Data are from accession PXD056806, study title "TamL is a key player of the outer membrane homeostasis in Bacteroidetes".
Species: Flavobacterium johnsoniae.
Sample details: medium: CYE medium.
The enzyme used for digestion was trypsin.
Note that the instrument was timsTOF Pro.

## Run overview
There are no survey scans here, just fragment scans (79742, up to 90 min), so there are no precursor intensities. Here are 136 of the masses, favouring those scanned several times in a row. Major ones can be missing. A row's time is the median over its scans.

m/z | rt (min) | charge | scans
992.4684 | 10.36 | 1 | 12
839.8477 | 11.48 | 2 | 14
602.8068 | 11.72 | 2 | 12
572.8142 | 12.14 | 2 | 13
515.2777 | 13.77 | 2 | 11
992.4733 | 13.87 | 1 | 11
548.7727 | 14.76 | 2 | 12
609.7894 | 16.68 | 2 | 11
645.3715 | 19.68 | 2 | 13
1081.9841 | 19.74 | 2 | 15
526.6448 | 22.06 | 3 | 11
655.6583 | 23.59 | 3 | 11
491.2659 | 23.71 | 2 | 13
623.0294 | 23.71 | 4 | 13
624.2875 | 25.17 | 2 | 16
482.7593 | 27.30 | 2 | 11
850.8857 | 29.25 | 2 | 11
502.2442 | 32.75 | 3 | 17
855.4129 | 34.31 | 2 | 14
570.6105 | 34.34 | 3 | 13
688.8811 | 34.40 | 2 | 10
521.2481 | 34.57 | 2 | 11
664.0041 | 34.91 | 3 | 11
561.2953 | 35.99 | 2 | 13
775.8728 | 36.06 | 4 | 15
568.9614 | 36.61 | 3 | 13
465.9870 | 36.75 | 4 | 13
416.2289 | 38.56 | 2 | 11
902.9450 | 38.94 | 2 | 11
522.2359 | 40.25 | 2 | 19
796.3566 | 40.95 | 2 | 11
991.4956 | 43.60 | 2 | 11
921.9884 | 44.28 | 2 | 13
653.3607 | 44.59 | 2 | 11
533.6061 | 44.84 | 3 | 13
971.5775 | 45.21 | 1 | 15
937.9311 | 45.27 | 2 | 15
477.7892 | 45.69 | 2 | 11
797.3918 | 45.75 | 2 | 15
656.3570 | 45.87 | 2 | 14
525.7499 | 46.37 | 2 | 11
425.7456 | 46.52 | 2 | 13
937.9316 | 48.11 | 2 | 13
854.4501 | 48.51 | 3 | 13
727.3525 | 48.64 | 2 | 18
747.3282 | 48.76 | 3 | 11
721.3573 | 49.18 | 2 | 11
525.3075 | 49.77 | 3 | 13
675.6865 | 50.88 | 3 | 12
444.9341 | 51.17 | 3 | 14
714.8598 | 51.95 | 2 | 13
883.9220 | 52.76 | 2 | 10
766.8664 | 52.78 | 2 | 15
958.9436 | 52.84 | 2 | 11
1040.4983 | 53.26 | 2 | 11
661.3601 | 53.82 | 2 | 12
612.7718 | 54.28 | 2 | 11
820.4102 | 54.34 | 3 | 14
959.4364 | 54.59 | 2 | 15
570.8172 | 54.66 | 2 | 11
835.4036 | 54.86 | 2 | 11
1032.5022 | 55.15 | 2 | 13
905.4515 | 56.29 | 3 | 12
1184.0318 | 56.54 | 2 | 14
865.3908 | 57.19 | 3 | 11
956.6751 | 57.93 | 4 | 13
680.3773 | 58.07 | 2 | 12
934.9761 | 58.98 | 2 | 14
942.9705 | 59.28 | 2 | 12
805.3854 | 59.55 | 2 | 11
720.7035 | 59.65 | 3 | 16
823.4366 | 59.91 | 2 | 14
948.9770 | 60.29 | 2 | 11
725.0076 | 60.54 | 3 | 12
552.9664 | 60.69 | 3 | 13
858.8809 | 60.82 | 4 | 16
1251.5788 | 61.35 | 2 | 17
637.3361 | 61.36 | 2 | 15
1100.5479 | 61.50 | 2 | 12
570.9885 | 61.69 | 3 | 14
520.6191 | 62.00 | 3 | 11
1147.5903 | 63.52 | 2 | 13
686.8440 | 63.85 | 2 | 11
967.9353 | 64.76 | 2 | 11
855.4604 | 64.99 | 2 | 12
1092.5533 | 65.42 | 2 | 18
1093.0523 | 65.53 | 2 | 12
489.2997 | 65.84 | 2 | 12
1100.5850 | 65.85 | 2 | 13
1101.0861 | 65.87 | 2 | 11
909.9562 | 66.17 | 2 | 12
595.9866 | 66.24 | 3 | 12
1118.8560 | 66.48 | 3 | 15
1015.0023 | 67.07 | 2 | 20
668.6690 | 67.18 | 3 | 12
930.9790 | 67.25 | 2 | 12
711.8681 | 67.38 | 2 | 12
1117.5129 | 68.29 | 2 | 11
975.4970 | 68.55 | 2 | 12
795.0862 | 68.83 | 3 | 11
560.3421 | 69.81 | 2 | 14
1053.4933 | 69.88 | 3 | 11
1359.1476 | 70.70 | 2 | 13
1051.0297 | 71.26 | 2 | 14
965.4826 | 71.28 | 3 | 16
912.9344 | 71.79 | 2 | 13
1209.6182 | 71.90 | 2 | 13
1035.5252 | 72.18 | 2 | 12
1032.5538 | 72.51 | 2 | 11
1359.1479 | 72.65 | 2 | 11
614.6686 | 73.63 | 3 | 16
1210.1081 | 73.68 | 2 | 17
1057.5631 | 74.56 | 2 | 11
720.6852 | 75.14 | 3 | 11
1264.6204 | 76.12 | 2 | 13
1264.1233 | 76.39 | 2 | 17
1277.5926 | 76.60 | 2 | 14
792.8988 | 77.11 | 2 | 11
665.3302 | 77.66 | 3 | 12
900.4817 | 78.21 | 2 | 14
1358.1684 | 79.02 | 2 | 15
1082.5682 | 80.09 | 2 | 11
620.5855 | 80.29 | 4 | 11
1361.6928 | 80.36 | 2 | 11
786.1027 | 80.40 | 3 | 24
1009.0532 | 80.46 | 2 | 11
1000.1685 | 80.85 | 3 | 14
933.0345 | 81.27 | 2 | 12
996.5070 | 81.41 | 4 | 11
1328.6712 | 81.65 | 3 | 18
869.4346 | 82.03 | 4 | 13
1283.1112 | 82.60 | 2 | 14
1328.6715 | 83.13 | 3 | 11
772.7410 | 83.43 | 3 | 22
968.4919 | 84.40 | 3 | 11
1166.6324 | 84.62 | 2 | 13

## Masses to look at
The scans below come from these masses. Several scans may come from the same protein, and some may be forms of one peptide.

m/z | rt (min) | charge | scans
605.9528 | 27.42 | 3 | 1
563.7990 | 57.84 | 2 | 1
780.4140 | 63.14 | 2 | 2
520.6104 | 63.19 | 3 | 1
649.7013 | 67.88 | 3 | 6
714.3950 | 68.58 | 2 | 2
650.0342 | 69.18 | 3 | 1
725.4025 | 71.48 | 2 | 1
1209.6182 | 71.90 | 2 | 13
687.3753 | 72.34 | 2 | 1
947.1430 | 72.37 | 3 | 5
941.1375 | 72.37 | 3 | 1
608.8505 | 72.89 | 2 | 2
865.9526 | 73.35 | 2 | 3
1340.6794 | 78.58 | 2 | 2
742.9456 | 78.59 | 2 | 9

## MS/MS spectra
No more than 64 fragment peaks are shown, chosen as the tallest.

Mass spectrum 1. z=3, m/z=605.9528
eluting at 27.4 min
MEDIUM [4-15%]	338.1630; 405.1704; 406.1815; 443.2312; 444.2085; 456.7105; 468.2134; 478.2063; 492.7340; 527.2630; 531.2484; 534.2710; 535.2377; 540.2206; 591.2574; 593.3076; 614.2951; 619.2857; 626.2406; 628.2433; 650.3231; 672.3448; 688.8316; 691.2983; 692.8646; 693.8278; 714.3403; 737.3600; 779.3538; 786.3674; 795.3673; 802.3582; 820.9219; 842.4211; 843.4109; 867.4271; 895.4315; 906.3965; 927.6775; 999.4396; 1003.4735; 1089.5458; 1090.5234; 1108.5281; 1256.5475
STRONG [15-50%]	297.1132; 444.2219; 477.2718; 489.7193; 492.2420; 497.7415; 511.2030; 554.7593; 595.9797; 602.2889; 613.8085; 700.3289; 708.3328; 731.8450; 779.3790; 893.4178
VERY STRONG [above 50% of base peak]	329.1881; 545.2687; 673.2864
Putative peptide: TAYSTGGAITNAYTN(+0.98)GPR (confidence 0.90)
Protein: SusC-like TonB-dependent receptor (Fjoh_0403, A5FMY7)
Identified fragments: 545.2687 y5+; 329.1881 y3+; 893.4178 y8+; 708.3328 y6+; 779.3790 y7+; 444.2219 y4+; 731.8450 y15-H2O++; 497.7415 y9++; 405.1704 b4-H2O+; 688.8316 y14-NH3++; 527.2630 y5-H2O+; 1089.5458 y10-H2O+; 1108.5281 b12+; 691.2983 b8-H2O+; 1090.5234 b12-H2O+

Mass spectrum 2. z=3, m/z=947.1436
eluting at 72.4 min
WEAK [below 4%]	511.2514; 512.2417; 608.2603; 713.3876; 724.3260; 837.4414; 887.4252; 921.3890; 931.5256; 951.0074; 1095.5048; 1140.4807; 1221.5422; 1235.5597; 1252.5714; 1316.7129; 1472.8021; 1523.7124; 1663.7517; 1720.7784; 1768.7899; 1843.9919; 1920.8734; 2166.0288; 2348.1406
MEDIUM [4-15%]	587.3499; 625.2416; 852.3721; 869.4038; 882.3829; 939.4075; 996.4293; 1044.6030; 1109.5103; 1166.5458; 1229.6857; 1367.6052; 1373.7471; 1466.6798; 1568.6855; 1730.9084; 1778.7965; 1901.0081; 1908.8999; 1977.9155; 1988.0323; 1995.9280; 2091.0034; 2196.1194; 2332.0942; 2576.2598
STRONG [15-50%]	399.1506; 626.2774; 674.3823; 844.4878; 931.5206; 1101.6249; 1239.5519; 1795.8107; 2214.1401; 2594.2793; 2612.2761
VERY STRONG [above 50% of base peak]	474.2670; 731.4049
Putative peptide: NIPDADPESGLGSNVGSQGLSIGSLPTTR (confidence 0.99)
Protein: SusC-like TonB-dependent receptor (Fjoh_0403, A5FMY7)
Identified fragments: 731.4049 y7+; 474.2670 y4+; 931.5206 y9+; 2612.2761 y27+; 399.1506 int PDAD; 844.4878 y8+; 1101.6249 y11+; 674.3823 y6+; 626.2774 b6+; 1795.8107 b19+; 2214.1401 y23+; 2594.2793 y27-H2O+; 587.3499 y5+; 1109.5103 b11+; 1466.6798 b15+; 1229.6857 y12+; 1044.6030 y10+; 1977.9155 b21-H2O+; 1730.9084 y18+; 852.3721 b8+; 1373.7471 y14+; 625.2416 int PDADPE; 1901.0081 y20+; 1367.6052 b14+; 1995.9280 b21+; 939.4075 b9+; 2091.0034 b22-H2O+; 1988.0323 y21+; 996.4293 b10+; 1908.8999 b20+; 2196.1194 y23-H2O+; 1778.7965 b19-NH3+; 713.3876 y7-H2O+; 2166.0288 b23+; 1316.7129 y13+; 511.2514 b5+; 951.0074 y20++; 2348.1406 b25-H2O+; 837.4414 y17++; 921.3890 b9-H2O+; 1472.8021 y15+; 1843.9919 y19+; 1720.7784 b18-H2O+; 1235.5597 b13-H2O+

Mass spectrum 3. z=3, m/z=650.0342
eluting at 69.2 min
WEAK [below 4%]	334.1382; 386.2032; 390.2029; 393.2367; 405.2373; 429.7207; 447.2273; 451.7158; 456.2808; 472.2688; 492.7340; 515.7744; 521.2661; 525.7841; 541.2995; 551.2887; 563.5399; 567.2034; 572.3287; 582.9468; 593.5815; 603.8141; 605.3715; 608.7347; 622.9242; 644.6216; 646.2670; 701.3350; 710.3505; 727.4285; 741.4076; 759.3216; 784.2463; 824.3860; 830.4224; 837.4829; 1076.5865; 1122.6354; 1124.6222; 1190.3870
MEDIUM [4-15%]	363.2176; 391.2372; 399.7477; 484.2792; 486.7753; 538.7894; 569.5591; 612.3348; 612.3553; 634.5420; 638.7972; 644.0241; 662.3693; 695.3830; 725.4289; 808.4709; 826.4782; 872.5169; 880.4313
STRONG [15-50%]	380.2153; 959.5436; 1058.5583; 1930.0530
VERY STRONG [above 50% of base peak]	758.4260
Putative peptide: LREVNITYSLPSSLVQ(+0.98)K (confidence 0.85)
Protein: SusC-like TonB-dependent receptor (Fjoh_0403, A5FMY7)
Identified fragments: 1058.5583 b9-H2O+; 380.2153 y7++; 959.5436 y9+; 826.4782 b7+; 644.0241 precursor-H2O+++; 725.4289 b6+; 538.7894 b9++; 484.2792 int PSSLV; 662.3693 y6+; 872.5169 y8+; 612.3553 b5+; 363.2176 b6++; 808.4709 b7-H2O+; 612.3348 y11++; 1076.5865 b9+; 741.4076 y7-H2O+; 405.2373 b7-NH3++; 603.8141 y11-NH3++

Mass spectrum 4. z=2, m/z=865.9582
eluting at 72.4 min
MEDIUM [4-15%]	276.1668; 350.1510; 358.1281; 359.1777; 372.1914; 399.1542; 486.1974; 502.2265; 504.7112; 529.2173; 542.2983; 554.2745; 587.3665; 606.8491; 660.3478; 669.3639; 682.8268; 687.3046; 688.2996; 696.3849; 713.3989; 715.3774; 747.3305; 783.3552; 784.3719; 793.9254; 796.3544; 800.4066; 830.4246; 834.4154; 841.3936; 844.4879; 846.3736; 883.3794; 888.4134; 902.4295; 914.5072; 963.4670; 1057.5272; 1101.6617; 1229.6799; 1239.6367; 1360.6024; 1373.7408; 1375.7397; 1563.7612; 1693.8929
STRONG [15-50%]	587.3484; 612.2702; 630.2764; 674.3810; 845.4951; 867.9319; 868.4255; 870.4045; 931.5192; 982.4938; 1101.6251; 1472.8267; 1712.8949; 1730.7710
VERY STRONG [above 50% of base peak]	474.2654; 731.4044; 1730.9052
Against scan 2, the neutral mass is about 1108.51 Da lighter. Shared peaks include scan 2's y5+, y6+, y7+, y8+, y9+, y11+, y12+ and y14+. Moved by the same mass: that scan's b19+ to 687.3046 (b8+ here), b23+ to 1057.5272 (b12+ here).
Putative peptide: GSNVGSQGLSIGSLPTTR (confidence 0.99)
Protein: SusC-like TonB-dependent receptor (Fjoh_0403, A5FMY7)
Identified fragments: 474.2654 y4+; 1730.9052 precursor+; 731.4044 y7+; 982.4938 b11-H2O+; 931.5192 y9+; 630.2764 b7+; 674.3810 y6+; 1101.6251 y11+; 587.3484 y5+; 870.4045 b10-NH3+; 612.2702 b7-H2O+; 502.2265 b6+; 844.4879 y8+; 1229.6799 y12+; 687.3046 b8+; 1373.7408 y14+; 276.1668 y2+; 1239.6367 b14-H2O+; 1057.5272 b12+; 793.9254 y16++; 783.3552 b9-NH3+; 713.3989 y7-H2O+

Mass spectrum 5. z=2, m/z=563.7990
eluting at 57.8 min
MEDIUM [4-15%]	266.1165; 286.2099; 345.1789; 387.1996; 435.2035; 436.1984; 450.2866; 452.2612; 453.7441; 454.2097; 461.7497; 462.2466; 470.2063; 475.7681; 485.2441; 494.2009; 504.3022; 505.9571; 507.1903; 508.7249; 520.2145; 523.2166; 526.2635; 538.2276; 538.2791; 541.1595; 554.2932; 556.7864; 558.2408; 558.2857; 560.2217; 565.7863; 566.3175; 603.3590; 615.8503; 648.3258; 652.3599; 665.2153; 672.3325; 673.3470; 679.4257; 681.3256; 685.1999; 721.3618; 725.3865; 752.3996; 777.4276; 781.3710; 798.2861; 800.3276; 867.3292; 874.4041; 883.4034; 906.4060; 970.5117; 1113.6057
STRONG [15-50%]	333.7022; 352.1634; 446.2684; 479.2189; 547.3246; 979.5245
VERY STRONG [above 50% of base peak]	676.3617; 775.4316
Putative peptide: FGFVETGTIR (confidence 0.99)
Protein: GCN5-related N-acetyltransferase (Fjoh_2779, A5FG65)
Identified fragments: 775.4316 y7+; 676.3617 y6+; 979.5245 y9+; 352.1634 b3+; 547.3246 y5+; 446.2684 y4+; 461.7497 y8++; 681.3256 b6+

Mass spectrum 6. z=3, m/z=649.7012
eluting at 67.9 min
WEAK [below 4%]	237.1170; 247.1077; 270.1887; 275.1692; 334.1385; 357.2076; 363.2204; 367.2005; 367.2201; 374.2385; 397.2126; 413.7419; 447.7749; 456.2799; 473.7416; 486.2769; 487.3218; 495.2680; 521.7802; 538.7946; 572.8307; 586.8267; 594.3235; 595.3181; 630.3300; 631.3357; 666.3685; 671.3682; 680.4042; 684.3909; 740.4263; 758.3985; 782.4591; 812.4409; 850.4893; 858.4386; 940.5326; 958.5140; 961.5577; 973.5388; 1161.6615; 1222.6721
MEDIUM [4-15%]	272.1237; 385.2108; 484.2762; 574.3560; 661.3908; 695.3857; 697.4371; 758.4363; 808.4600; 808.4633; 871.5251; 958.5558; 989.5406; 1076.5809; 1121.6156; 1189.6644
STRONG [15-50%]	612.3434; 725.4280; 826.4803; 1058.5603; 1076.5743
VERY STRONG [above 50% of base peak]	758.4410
Relative to scan 3, the neutral mass is about 1.00 Da lighter. Shared peaks include that scan's b5+, b6+, b6++, b7+, b9+ and b9++. Moved by the same mass: scan 3's y8+ to 871.5251, y9+ to 958.5558.
Putative peptide: LREVNITYSLPSSLVQK (confidence 0.99)
Protein: SusC-like TonB-dependent receptor (Fjoh_0403, A5FMY7)
Identified fragments: 758.4410 y7+; 1058.5603 b9-H2O+; 826.4803 b7+; 725.4280 b6+; 612.3434 b5+; 1076.5743 b9+; 808.4633 b7-H2O+; 958.5558 y9+; 661.3908 y6+; 697.4371 a6+; 871.5251 y8+; 484.2762 int PSSLV; 1121.6156 y10+; 1189.6644 b10+; 989.5406 b8+; 272.1237 int PSS; 385.2108 int SLPS; 574.3560 y5+; 413.7419 b7++; 374.2385 y3+; 538.7946 b9++; 486.2769 b8-H2O++; 740.4263 y7-H2O+; 586.8267 b10-NH3++; 595.3181 b5-NH3+; 275.1692 y2+; 1222.6721 y11+; 1161.6615 a10+; 270.1887 b2+; 363.2204 b6++; 357.2076 y3-NH3+; 940.5326 y9-H2O+; 487.3218 y4+; 495.2680 b8++

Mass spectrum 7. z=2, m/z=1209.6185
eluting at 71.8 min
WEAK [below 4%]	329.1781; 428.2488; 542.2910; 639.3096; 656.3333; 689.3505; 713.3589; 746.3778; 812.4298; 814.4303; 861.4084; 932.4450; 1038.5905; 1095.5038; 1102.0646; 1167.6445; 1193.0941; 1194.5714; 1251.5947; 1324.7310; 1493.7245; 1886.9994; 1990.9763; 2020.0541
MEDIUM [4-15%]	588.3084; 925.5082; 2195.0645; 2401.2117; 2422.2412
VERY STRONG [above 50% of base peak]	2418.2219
Putative peptide: NTLVNGGGVILEGVYADGTPNTTR (confidence 0.99)
Protein: SusC-like TonB-dependent receptor (Fjoh_0403, A5FMY7)
Identified fragments: 2418.2219 precursor+; 588.3084 y5+; 925.5082 b10+; 932.4450 y9+; 746.3778 y7+; 1038.5905 b11+; 1095.5038 y10+; 861.4084 y8+; 1251.5947 y12+; 428.2488 b4+; 812.4298 b9+; 542.2910 b5+; 1167.6445 b12+; 656.3333 b7+; 1493.7245 y14+; 1102.0646 y22++; 713.3589 b8+; 1990.9763 y20+; 689.3505 y6+; 1194.5714 y11+; 639.3096 b7-NH3+; 329.1781 b3+

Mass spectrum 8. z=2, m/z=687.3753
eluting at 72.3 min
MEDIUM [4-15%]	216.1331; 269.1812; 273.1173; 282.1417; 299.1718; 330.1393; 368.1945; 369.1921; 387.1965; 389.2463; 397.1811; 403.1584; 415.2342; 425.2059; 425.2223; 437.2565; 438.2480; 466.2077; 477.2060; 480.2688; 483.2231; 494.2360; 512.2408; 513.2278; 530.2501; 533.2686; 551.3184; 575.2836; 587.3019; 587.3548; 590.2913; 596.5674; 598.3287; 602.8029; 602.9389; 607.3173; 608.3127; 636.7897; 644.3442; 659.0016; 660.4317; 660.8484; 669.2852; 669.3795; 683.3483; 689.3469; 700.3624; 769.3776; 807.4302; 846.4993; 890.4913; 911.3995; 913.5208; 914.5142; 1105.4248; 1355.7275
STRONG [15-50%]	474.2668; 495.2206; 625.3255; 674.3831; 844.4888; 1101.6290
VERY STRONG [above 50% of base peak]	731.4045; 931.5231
Compared with scan 4, the neutral mass is about 357.17 Da lighter. Recurring here: that scan's y4+, y5+, y6+, y7+, y8+, y9+ and y11+. Shifted by that mass: that scan's b7+ to 273.1173 (b3+ here), b8+ to 330.1393 (b4+ here), b12+ to 700.3624 (b8+ here).
Putative peptide: GSQGLSIGSLPTTR (confidence 0.99)
Protein: SusC-like TonB-dependent receptor (Fjoh_0403, A5FMY7)
Identified fragments: 731.4045 y7+; 931.5231 y9+; 844.4888 y8+; 474.2668 y4+; 625.3255 b7-H2O+; 1101.6290 y11+; 674.3831 y6+; 587.3548 y5+; 512.2408 b6-H2O+; 273.1173 b3+; 530.2501 b6+; 330.1393 b4+; 299.1718 int QGL; 551.3184 y11++; 769.3776 b9-H2O+; 513.2278 b6-NH3+; 700.3624 b8+; 425.2223 b5-H2O+; 913.5208 y9-H2O+

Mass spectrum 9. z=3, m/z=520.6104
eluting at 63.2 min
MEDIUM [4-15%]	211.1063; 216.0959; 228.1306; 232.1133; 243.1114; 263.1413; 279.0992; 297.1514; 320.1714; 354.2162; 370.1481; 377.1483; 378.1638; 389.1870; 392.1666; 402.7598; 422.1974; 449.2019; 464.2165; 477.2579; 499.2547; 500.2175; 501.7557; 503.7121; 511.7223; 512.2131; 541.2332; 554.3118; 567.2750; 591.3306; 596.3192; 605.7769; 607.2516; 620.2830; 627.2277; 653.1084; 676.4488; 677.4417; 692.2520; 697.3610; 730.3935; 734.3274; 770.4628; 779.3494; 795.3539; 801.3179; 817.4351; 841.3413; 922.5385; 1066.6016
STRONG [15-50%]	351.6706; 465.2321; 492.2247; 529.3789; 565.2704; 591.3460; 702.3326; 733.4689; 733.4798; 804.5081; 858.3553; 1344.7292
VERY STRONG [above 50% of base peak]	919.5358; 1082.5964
Putative peptide: SQYVYDAGFIKLR (confidence 0.99)
Protein: SusC-like TonB-dependent receptor (Fjoh_0403, A5FMY7)
Identified fragments: 1082.5964 y9+; 919.5358 y8+; 1344.7292 y11+; 804.5081 y7+; 529.3789 y4+; 733.4689 y6+; 402.7598 y7++; 591.3306 y10++; 378.1638 int VYD; 216.0959 b2+; 449.2019 int VYDA; 676.4488 y5+

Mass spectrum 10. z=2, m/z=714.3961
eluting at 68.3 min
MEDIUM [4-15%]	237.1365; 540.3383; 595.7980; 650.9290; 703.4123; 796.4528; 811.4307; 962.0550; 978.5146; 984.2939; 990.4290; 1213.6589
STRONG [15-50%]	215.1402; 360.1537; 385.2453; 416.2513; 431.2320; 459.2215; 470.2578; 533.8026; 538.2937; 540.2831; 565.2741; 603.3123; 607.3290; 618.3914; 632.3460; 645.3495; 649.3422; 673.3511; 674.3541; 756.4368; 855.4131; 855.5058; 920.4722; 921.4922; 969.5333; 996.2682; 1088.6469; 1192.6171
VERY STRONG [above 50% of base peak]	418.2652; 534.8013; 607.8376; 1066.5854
Putative peptide: TLFPDVHSLSIAK (confidence 0.99)
Protein: TIGR00341 family protein (Fjoh_4404, A5FBK6)
Identified fragments: 1066.5854 y10+; 418.2652 y4+; 969.5333 y9+; 607.3290 y11++; 215.1402 b2+; 540.2831 b10-H2O++; 385.2453 int LSIA; 632.3460 b12-H2O++; 360.1537 int FPD; 459.2215 int FPDV; 533.8026 y10++; 618.3914 y6+; 1192.6171 b11-H2O+; 673.3511 b6+; 1213.6589 y11+

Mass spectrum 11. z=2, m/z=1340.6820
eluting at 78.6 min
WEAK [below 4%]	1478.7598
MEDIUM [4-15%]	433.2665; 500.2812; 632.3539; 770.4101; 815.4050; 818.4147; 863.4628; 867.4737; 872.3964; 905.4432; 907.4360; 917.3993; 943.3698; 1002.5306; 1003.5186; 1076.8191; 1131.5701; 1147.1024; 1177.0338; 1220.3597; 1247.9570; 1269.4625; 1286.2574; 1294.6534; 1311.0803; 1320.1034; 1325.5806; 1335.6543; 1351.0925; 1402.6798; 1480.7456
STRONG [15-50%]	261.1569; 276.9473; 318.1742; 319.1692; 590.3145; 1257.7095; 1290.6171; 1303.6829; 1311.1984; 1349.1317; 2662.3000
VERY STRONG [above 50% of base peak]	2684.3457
Putative peptide: IEFISNNSPSISFIENTQDIIGNK (confidence 0.90)
Protein: ABC-2 type transport system permease protein (SAMN05444388_102629, A0A1M5JPE8)
Identified fragments: 261.1569 y2+; 318.1742 y3+; 590.3145 b5+; 818.4147 b7+; 770.4101 y7-NH3+; 1131.5701 y10+; 905.4432 b8+; 1002.5306 y9+; 1478.7598 y13+

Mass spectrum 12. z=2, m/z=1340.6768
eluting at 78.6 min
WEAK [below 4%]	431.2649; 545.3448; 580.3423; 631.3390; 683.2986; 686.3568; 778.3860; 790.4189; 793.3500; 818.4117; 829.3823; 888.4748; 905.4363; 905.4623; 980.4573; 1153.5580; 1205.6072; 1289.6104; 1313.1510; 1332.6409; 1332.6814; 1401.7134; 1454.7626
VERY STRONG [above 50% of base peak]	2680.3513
Putative peptide: IEFISNNSPSISFIENTQDIIGNK (confidence 0.60)
Protein: ABC-2 type transport system permease protein (SAMN05444388_102629, A0A1M5JPE8), if the peptide is right
Identified fragments: 2680.3513 precursor+; 905.4363 b8+; 818.4117 b7+; 888.4748 y8+; 431.2649 y4+; 686.3568 b6-H2O+

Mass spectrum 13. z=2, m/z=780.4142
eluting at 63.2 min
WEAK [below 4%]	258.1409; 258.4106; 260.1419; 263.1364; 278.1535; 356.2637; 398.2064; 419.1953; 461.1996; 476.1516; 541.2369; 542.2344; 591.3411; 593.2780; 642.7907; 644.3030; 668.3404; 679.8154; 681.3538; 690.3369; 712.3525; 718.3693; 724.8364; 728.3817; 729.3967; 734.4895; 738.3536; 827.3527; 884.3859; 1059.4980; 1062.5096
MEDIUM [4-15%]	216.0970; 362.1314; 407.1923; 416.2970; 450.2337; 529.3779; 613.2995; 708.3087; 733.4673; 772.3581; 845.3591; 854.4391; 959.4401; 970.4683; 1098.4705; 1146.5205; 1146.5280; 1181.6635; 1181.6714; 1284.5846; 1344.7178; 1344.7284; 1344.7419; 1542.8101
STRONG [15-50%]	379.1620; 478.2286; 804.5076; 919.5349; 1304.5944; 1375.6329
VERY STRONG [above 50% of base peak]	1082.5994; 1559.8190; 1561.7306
The same neutral mass as scan 9, at another charge and at about the same time. The peaks in common include that scan's b2+, y4+, y6+, y7+, y8+, y9+, y10++ and y11+.
Putative peptide: SQYVYDAGFIKLR (confidence 0.99)
Protein: SusC-like TonB-dependent receptor (Fjoh_0403, A5FMY7)
Identified fragments: 1559.8190 precursor+; 1082.5994 y9+; 379.1620 b3+; 919.5349 y8+; 478.2286 b4+; 804.5076 y7+; 733.4673 y6+; 216.0970 b2+; 450.2337 a4+; 1181.6714 y10+; 362.1314 b3-NH3+; 416.2970 y3+; 1344.7284 y11+; 529.3779 y4+; 591.3411 y10++; 728.3817 y12-NH3++; 827.3527 b7+; 461.1996 b4-NH3+; 884.3859 b8+

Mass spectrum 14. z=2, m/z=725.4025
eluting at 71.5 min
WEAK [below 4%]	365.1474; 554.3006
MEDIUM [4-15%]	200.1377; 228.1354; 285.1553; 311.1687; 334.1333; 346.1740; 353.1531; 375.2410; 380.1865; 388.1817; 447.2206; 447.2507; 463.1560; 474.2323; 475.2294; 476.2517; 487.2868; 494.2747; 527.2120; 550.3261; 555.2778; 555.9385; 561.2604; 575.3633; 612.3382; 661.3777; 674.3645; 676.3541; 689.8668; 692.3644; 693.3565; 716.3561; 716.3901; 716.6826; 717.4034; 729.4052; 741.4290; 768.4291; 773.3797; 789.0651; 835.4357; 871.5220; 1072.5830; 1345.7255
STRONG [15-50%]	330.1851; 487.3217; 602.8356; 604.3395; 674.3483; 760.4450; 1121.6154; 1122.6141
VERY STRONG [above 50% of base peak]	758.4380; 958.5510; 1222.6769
Against scan 6, this peptide measures about 497.29 Da lighter. The peaks in common include that scan's y4+, y6+, y7+, y8+, y9+, y10+ and y11+. Moved by the same mass: that scan's b6+ to 228.1354 (b2+ here), b10+ to 692.3644 (b6+ here).
Putative peptide: NITYSLPSSLVQK (confidence 0.99)
Protein: SusC-like TonB-dependent receptor (Fjoh_0403, A5FMY7)
Identified fragments: 1222.6769 y11+; 758.4380 y7+; 958.5510 y9+; 1122.6141 y10+ isotope; 1121.6154 y10+; 674.3483 b6-H2O+; 602.8356 y11-H2O++; 487.3217 y4+; 716.3901 precursor-H2O++; 228.1354 b2+; 200.1377 a2+; 311.1687 b3-H2O+; 474.2323 b4-H2O+; 561.2604 b5-H2O+; 871.5220 y8+; 661.3777 y6+; 692.3644 b6+

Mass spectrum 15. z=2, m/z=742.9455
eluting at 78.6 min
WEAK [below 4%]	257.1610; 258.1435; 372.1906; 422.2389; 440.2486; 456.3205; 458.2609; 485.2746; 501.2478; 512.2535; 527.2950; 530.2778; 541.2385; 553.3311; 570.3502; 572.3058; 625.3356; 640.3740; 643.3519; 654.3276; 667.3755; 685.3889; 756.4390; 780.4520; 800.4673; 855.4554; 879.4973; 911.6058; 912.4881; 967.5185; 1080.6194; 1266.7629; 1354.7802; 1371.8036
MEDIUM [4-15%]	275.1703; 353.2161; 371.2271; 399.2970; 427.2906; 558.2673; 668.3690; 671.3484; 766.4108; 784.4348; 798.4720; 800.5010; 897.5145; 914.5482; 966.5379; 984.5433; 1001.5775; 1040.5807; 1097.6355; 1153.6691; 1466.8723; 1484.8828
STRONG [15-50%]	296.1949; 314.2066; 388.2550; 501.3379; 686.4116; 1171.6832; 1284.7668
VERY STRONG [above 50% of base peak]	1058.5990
Putative peptide: ISLIGSNLWIIQK (confidence 0.99)
Protein: SusC-like TonB-dependent receptor (Fjoh_0403, A5FMY7)
Identified fragments: 1058.5990 y9+; 1171.6832 y10+; 296.1949 b3-H2O+; 686.4116 y12++; 501.3379 y4+; 1284.7668 y11+; 314.2066 b3+; 388.2550 y3+; 399.2970 a4+; 800.5010 y6+; 1484.8828 precursor+; 1001.5775 y8+; 914.5482 y7+; 984.5433 b9+; 1040.5807 y9-H2O+; 427.2906 b4+; 897.5145 y7-NH3+; 275.1703 y2+; 1097.6355 b10+; 798.4720 b8+; 1153.6691 y10-H2O+; 668.3690 b7-NH3+; 371.2271 y3-NH3+; 966.5379 b9-H2O+; 1371.8036 y12+; 258.1435 y2-NH3+; 1080.6194 b10-NH3+; 685.3889 b7+; 553.3311 b6-H2O+; 1266.7629 y11-H2O+; 527.2950 int NLWI; 780.4520 b8-H2O+; 257.1610 y2-H2O+; 667.3755 b7-H2O+; 501.2478 int SNLW; 372.1906 int IGSN; 1354.7802 y12-NH3+; 967.5185 b9-NH3+

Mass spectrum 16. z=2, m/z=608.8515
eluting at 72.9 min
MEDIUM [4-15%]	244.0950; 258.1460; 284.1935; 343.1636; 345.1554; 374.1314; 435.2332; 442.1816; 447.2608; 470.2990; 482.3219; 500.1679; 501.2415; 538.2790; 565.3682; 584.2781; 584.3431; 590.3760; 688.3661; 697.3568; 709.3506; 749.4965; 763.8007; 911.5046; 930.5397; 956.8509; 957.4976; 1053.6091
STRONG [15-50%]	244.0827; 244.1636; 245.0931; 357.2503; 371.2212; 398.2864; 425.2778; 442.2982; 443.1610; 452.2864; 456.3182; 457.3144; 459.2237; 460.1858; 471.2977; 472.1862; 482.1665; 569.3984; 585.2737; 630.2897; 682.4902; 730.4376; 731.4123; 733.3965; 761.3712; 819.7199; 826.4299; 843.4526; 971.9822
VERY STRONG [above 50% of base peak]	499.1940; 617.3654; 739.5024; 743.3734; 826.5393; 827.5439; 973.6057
Putative peptide: ENFSGLIVIPK (confidence 0.99)
Protein: ABC-2 type transport system permease protein (SAMN05444388_102629, A0A1M5JPE8)
Identified fragments: 973.6057 y9+; 739.5024 y7+; 826.5393 y8+; 743.3734 b7-H2O+; 357.2503 y3+; 244.1636 y2+; 630.2897 b6-H2O+; 456.3182 y4+; 569.3984 y5+; 682.4902 y6+; 761.3712 b7+; 460.1858 b4-H2O+; 244.0950 b2+; 374.1314 b3-NH3+; 258.1460 int SGL

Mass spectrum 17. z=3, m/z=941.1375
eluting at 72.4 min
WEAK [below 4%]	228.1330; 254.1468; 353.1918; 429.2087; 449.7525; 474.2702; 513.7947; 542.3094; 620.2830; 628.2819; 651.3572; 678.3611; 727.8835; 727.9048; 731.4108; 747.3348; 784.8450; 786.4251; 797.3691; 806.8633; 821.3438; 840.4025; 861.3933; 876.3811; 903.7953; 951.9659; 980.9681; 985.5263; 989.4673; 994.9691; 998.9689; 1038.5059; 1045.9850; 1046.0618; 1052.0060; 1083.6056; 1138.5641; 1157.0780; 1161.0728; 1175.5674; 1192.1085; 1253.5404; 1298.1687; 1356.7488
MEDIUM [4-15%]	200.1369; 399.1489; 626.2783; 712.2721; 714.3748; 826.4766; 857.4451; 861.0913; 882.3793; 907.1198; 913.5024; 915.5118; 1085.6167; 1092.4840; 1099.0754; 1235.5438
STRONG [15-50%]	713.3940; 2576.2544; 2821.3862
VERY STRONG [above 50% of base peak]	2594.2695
Putative peptide: NIPDADPESGLGSNVGSQGLSIGS(-18.01)LPTTR (confidence 0.30)
Protein: SusC-like TonB-dependent receptor (Fjoh_0403, A5FMY7), if the peptide is right
Identified fragments: 2594.2695 y27+; 2576.2544 y27-H2O+; 2821.3862 precursor+; 713.3940 y7+; 826.4766 y8+; 913.5024 y9+; 399.1489 int PDAD; 626.2783 b6+; 200.1369 a2+; 1092.4840 b11-NH3+; 1235.5438 b13-H2O+; 542.3094 y11++; 228.1330 b2+; 1253.5404 b13+; 678.3611 y14++; 513.7947 y10++; 1083.6056 y11+; 727.9048 y15++; 985.5263 y21++; 474.2702 y4+

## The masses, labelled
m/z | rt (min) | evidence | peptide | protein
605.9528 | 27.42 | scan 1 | TAYSTGGAITNAYTN(+0.98)GPR | SusC-like TonB-dependent receptor (A5FMY7)
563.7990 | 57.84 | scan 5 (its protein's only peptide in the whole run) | FGFVETGTIR | GCN5-related N-acetyltransferase (A5FG65) (rests on one peptide)
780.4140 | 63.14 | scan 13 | SQYVYDAGFIKLR | SusC-like TonB-dependent receptor (A5FMY7)
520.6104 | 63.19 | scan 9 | SQYVYDAGFIKLR | SusC-like TonB-dependent receptor (A5FMY7)
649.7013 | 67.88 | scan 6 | LREVNITYSLPSSLVQK | SusC-like TonB-dependent receptor (A5FMY7)
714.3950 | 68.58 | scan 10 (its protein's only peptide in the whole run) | TLFPDVHSLSIAK | TIGR00341 family protein (A5FBK6) (rests on one peptide)
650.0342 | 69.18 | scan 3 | LREVNITYSLPSSLVQ(+0.98)K | SusC-like TonB-dependent receptor (A5FMY7)
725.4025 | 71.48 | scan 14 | NITYSLPSSLVQK | SusC-like TonB-dependent receptor (A5FMY7)
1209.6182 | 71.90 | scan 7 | NTLVNGGGVILEGVYADGTPNTTR | SusC-like TonB-dependent receptor (A5FMY7)
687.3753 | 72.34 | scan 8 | GSQGLSIGSLPTTR | SusC-like TonB-dependent receptor (A5FMY7)
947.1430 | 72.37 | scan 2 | NIPDADPESGLGSNVGSQGLSIGSLPTTR | SusC-like TonB-dependent receptor (A5FMY7)
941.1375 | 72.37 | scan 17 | NIPDADPESGLGSNVGSQGLSIGS(-18.01)LPTTR (only a guess) | SusC-like TonB-dependent receptor (A5FMY7), if the peptide is right
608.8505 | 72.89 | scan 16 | ENFSGLIVIPK | ABC-2 type transport system permease protein (A0A1M5JPE8)
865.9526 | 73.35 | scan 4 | GSNVGSQGLSIGSLPTTR | SusC-like TonB-dependent receptor (A5FMY7)
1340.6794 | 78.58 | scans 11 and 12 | IEFISNNSPSISFIENTQDIIGNK | ABC-2 type transport system permease protein (A0A1M5JPE8)
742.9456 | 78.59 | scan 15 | ISLIGSNLWIIQK | SusC-like TonB-dependent receptor (A5FMY7)

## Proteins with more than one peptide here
- Scans 1, 2, 3, 4, 6, 7, 8, 9, 13, 14 and 15: 9 peptides of SusC-like TonB-dependent receptor (Fjoh_0403, A5FMY7). These scans cover residues 955-1024 and 1032-1073 of its 1083 residues. Scan 17 may belong here too.
- Scans 11 and 16: 2 peptides of ABC-2 type transport system permease protein (SAMN05444388_102629, A0A1M5JPE8). These scans cover residues 95-105 and 116-139 of its 438 residues. Scan 12 may belong here too.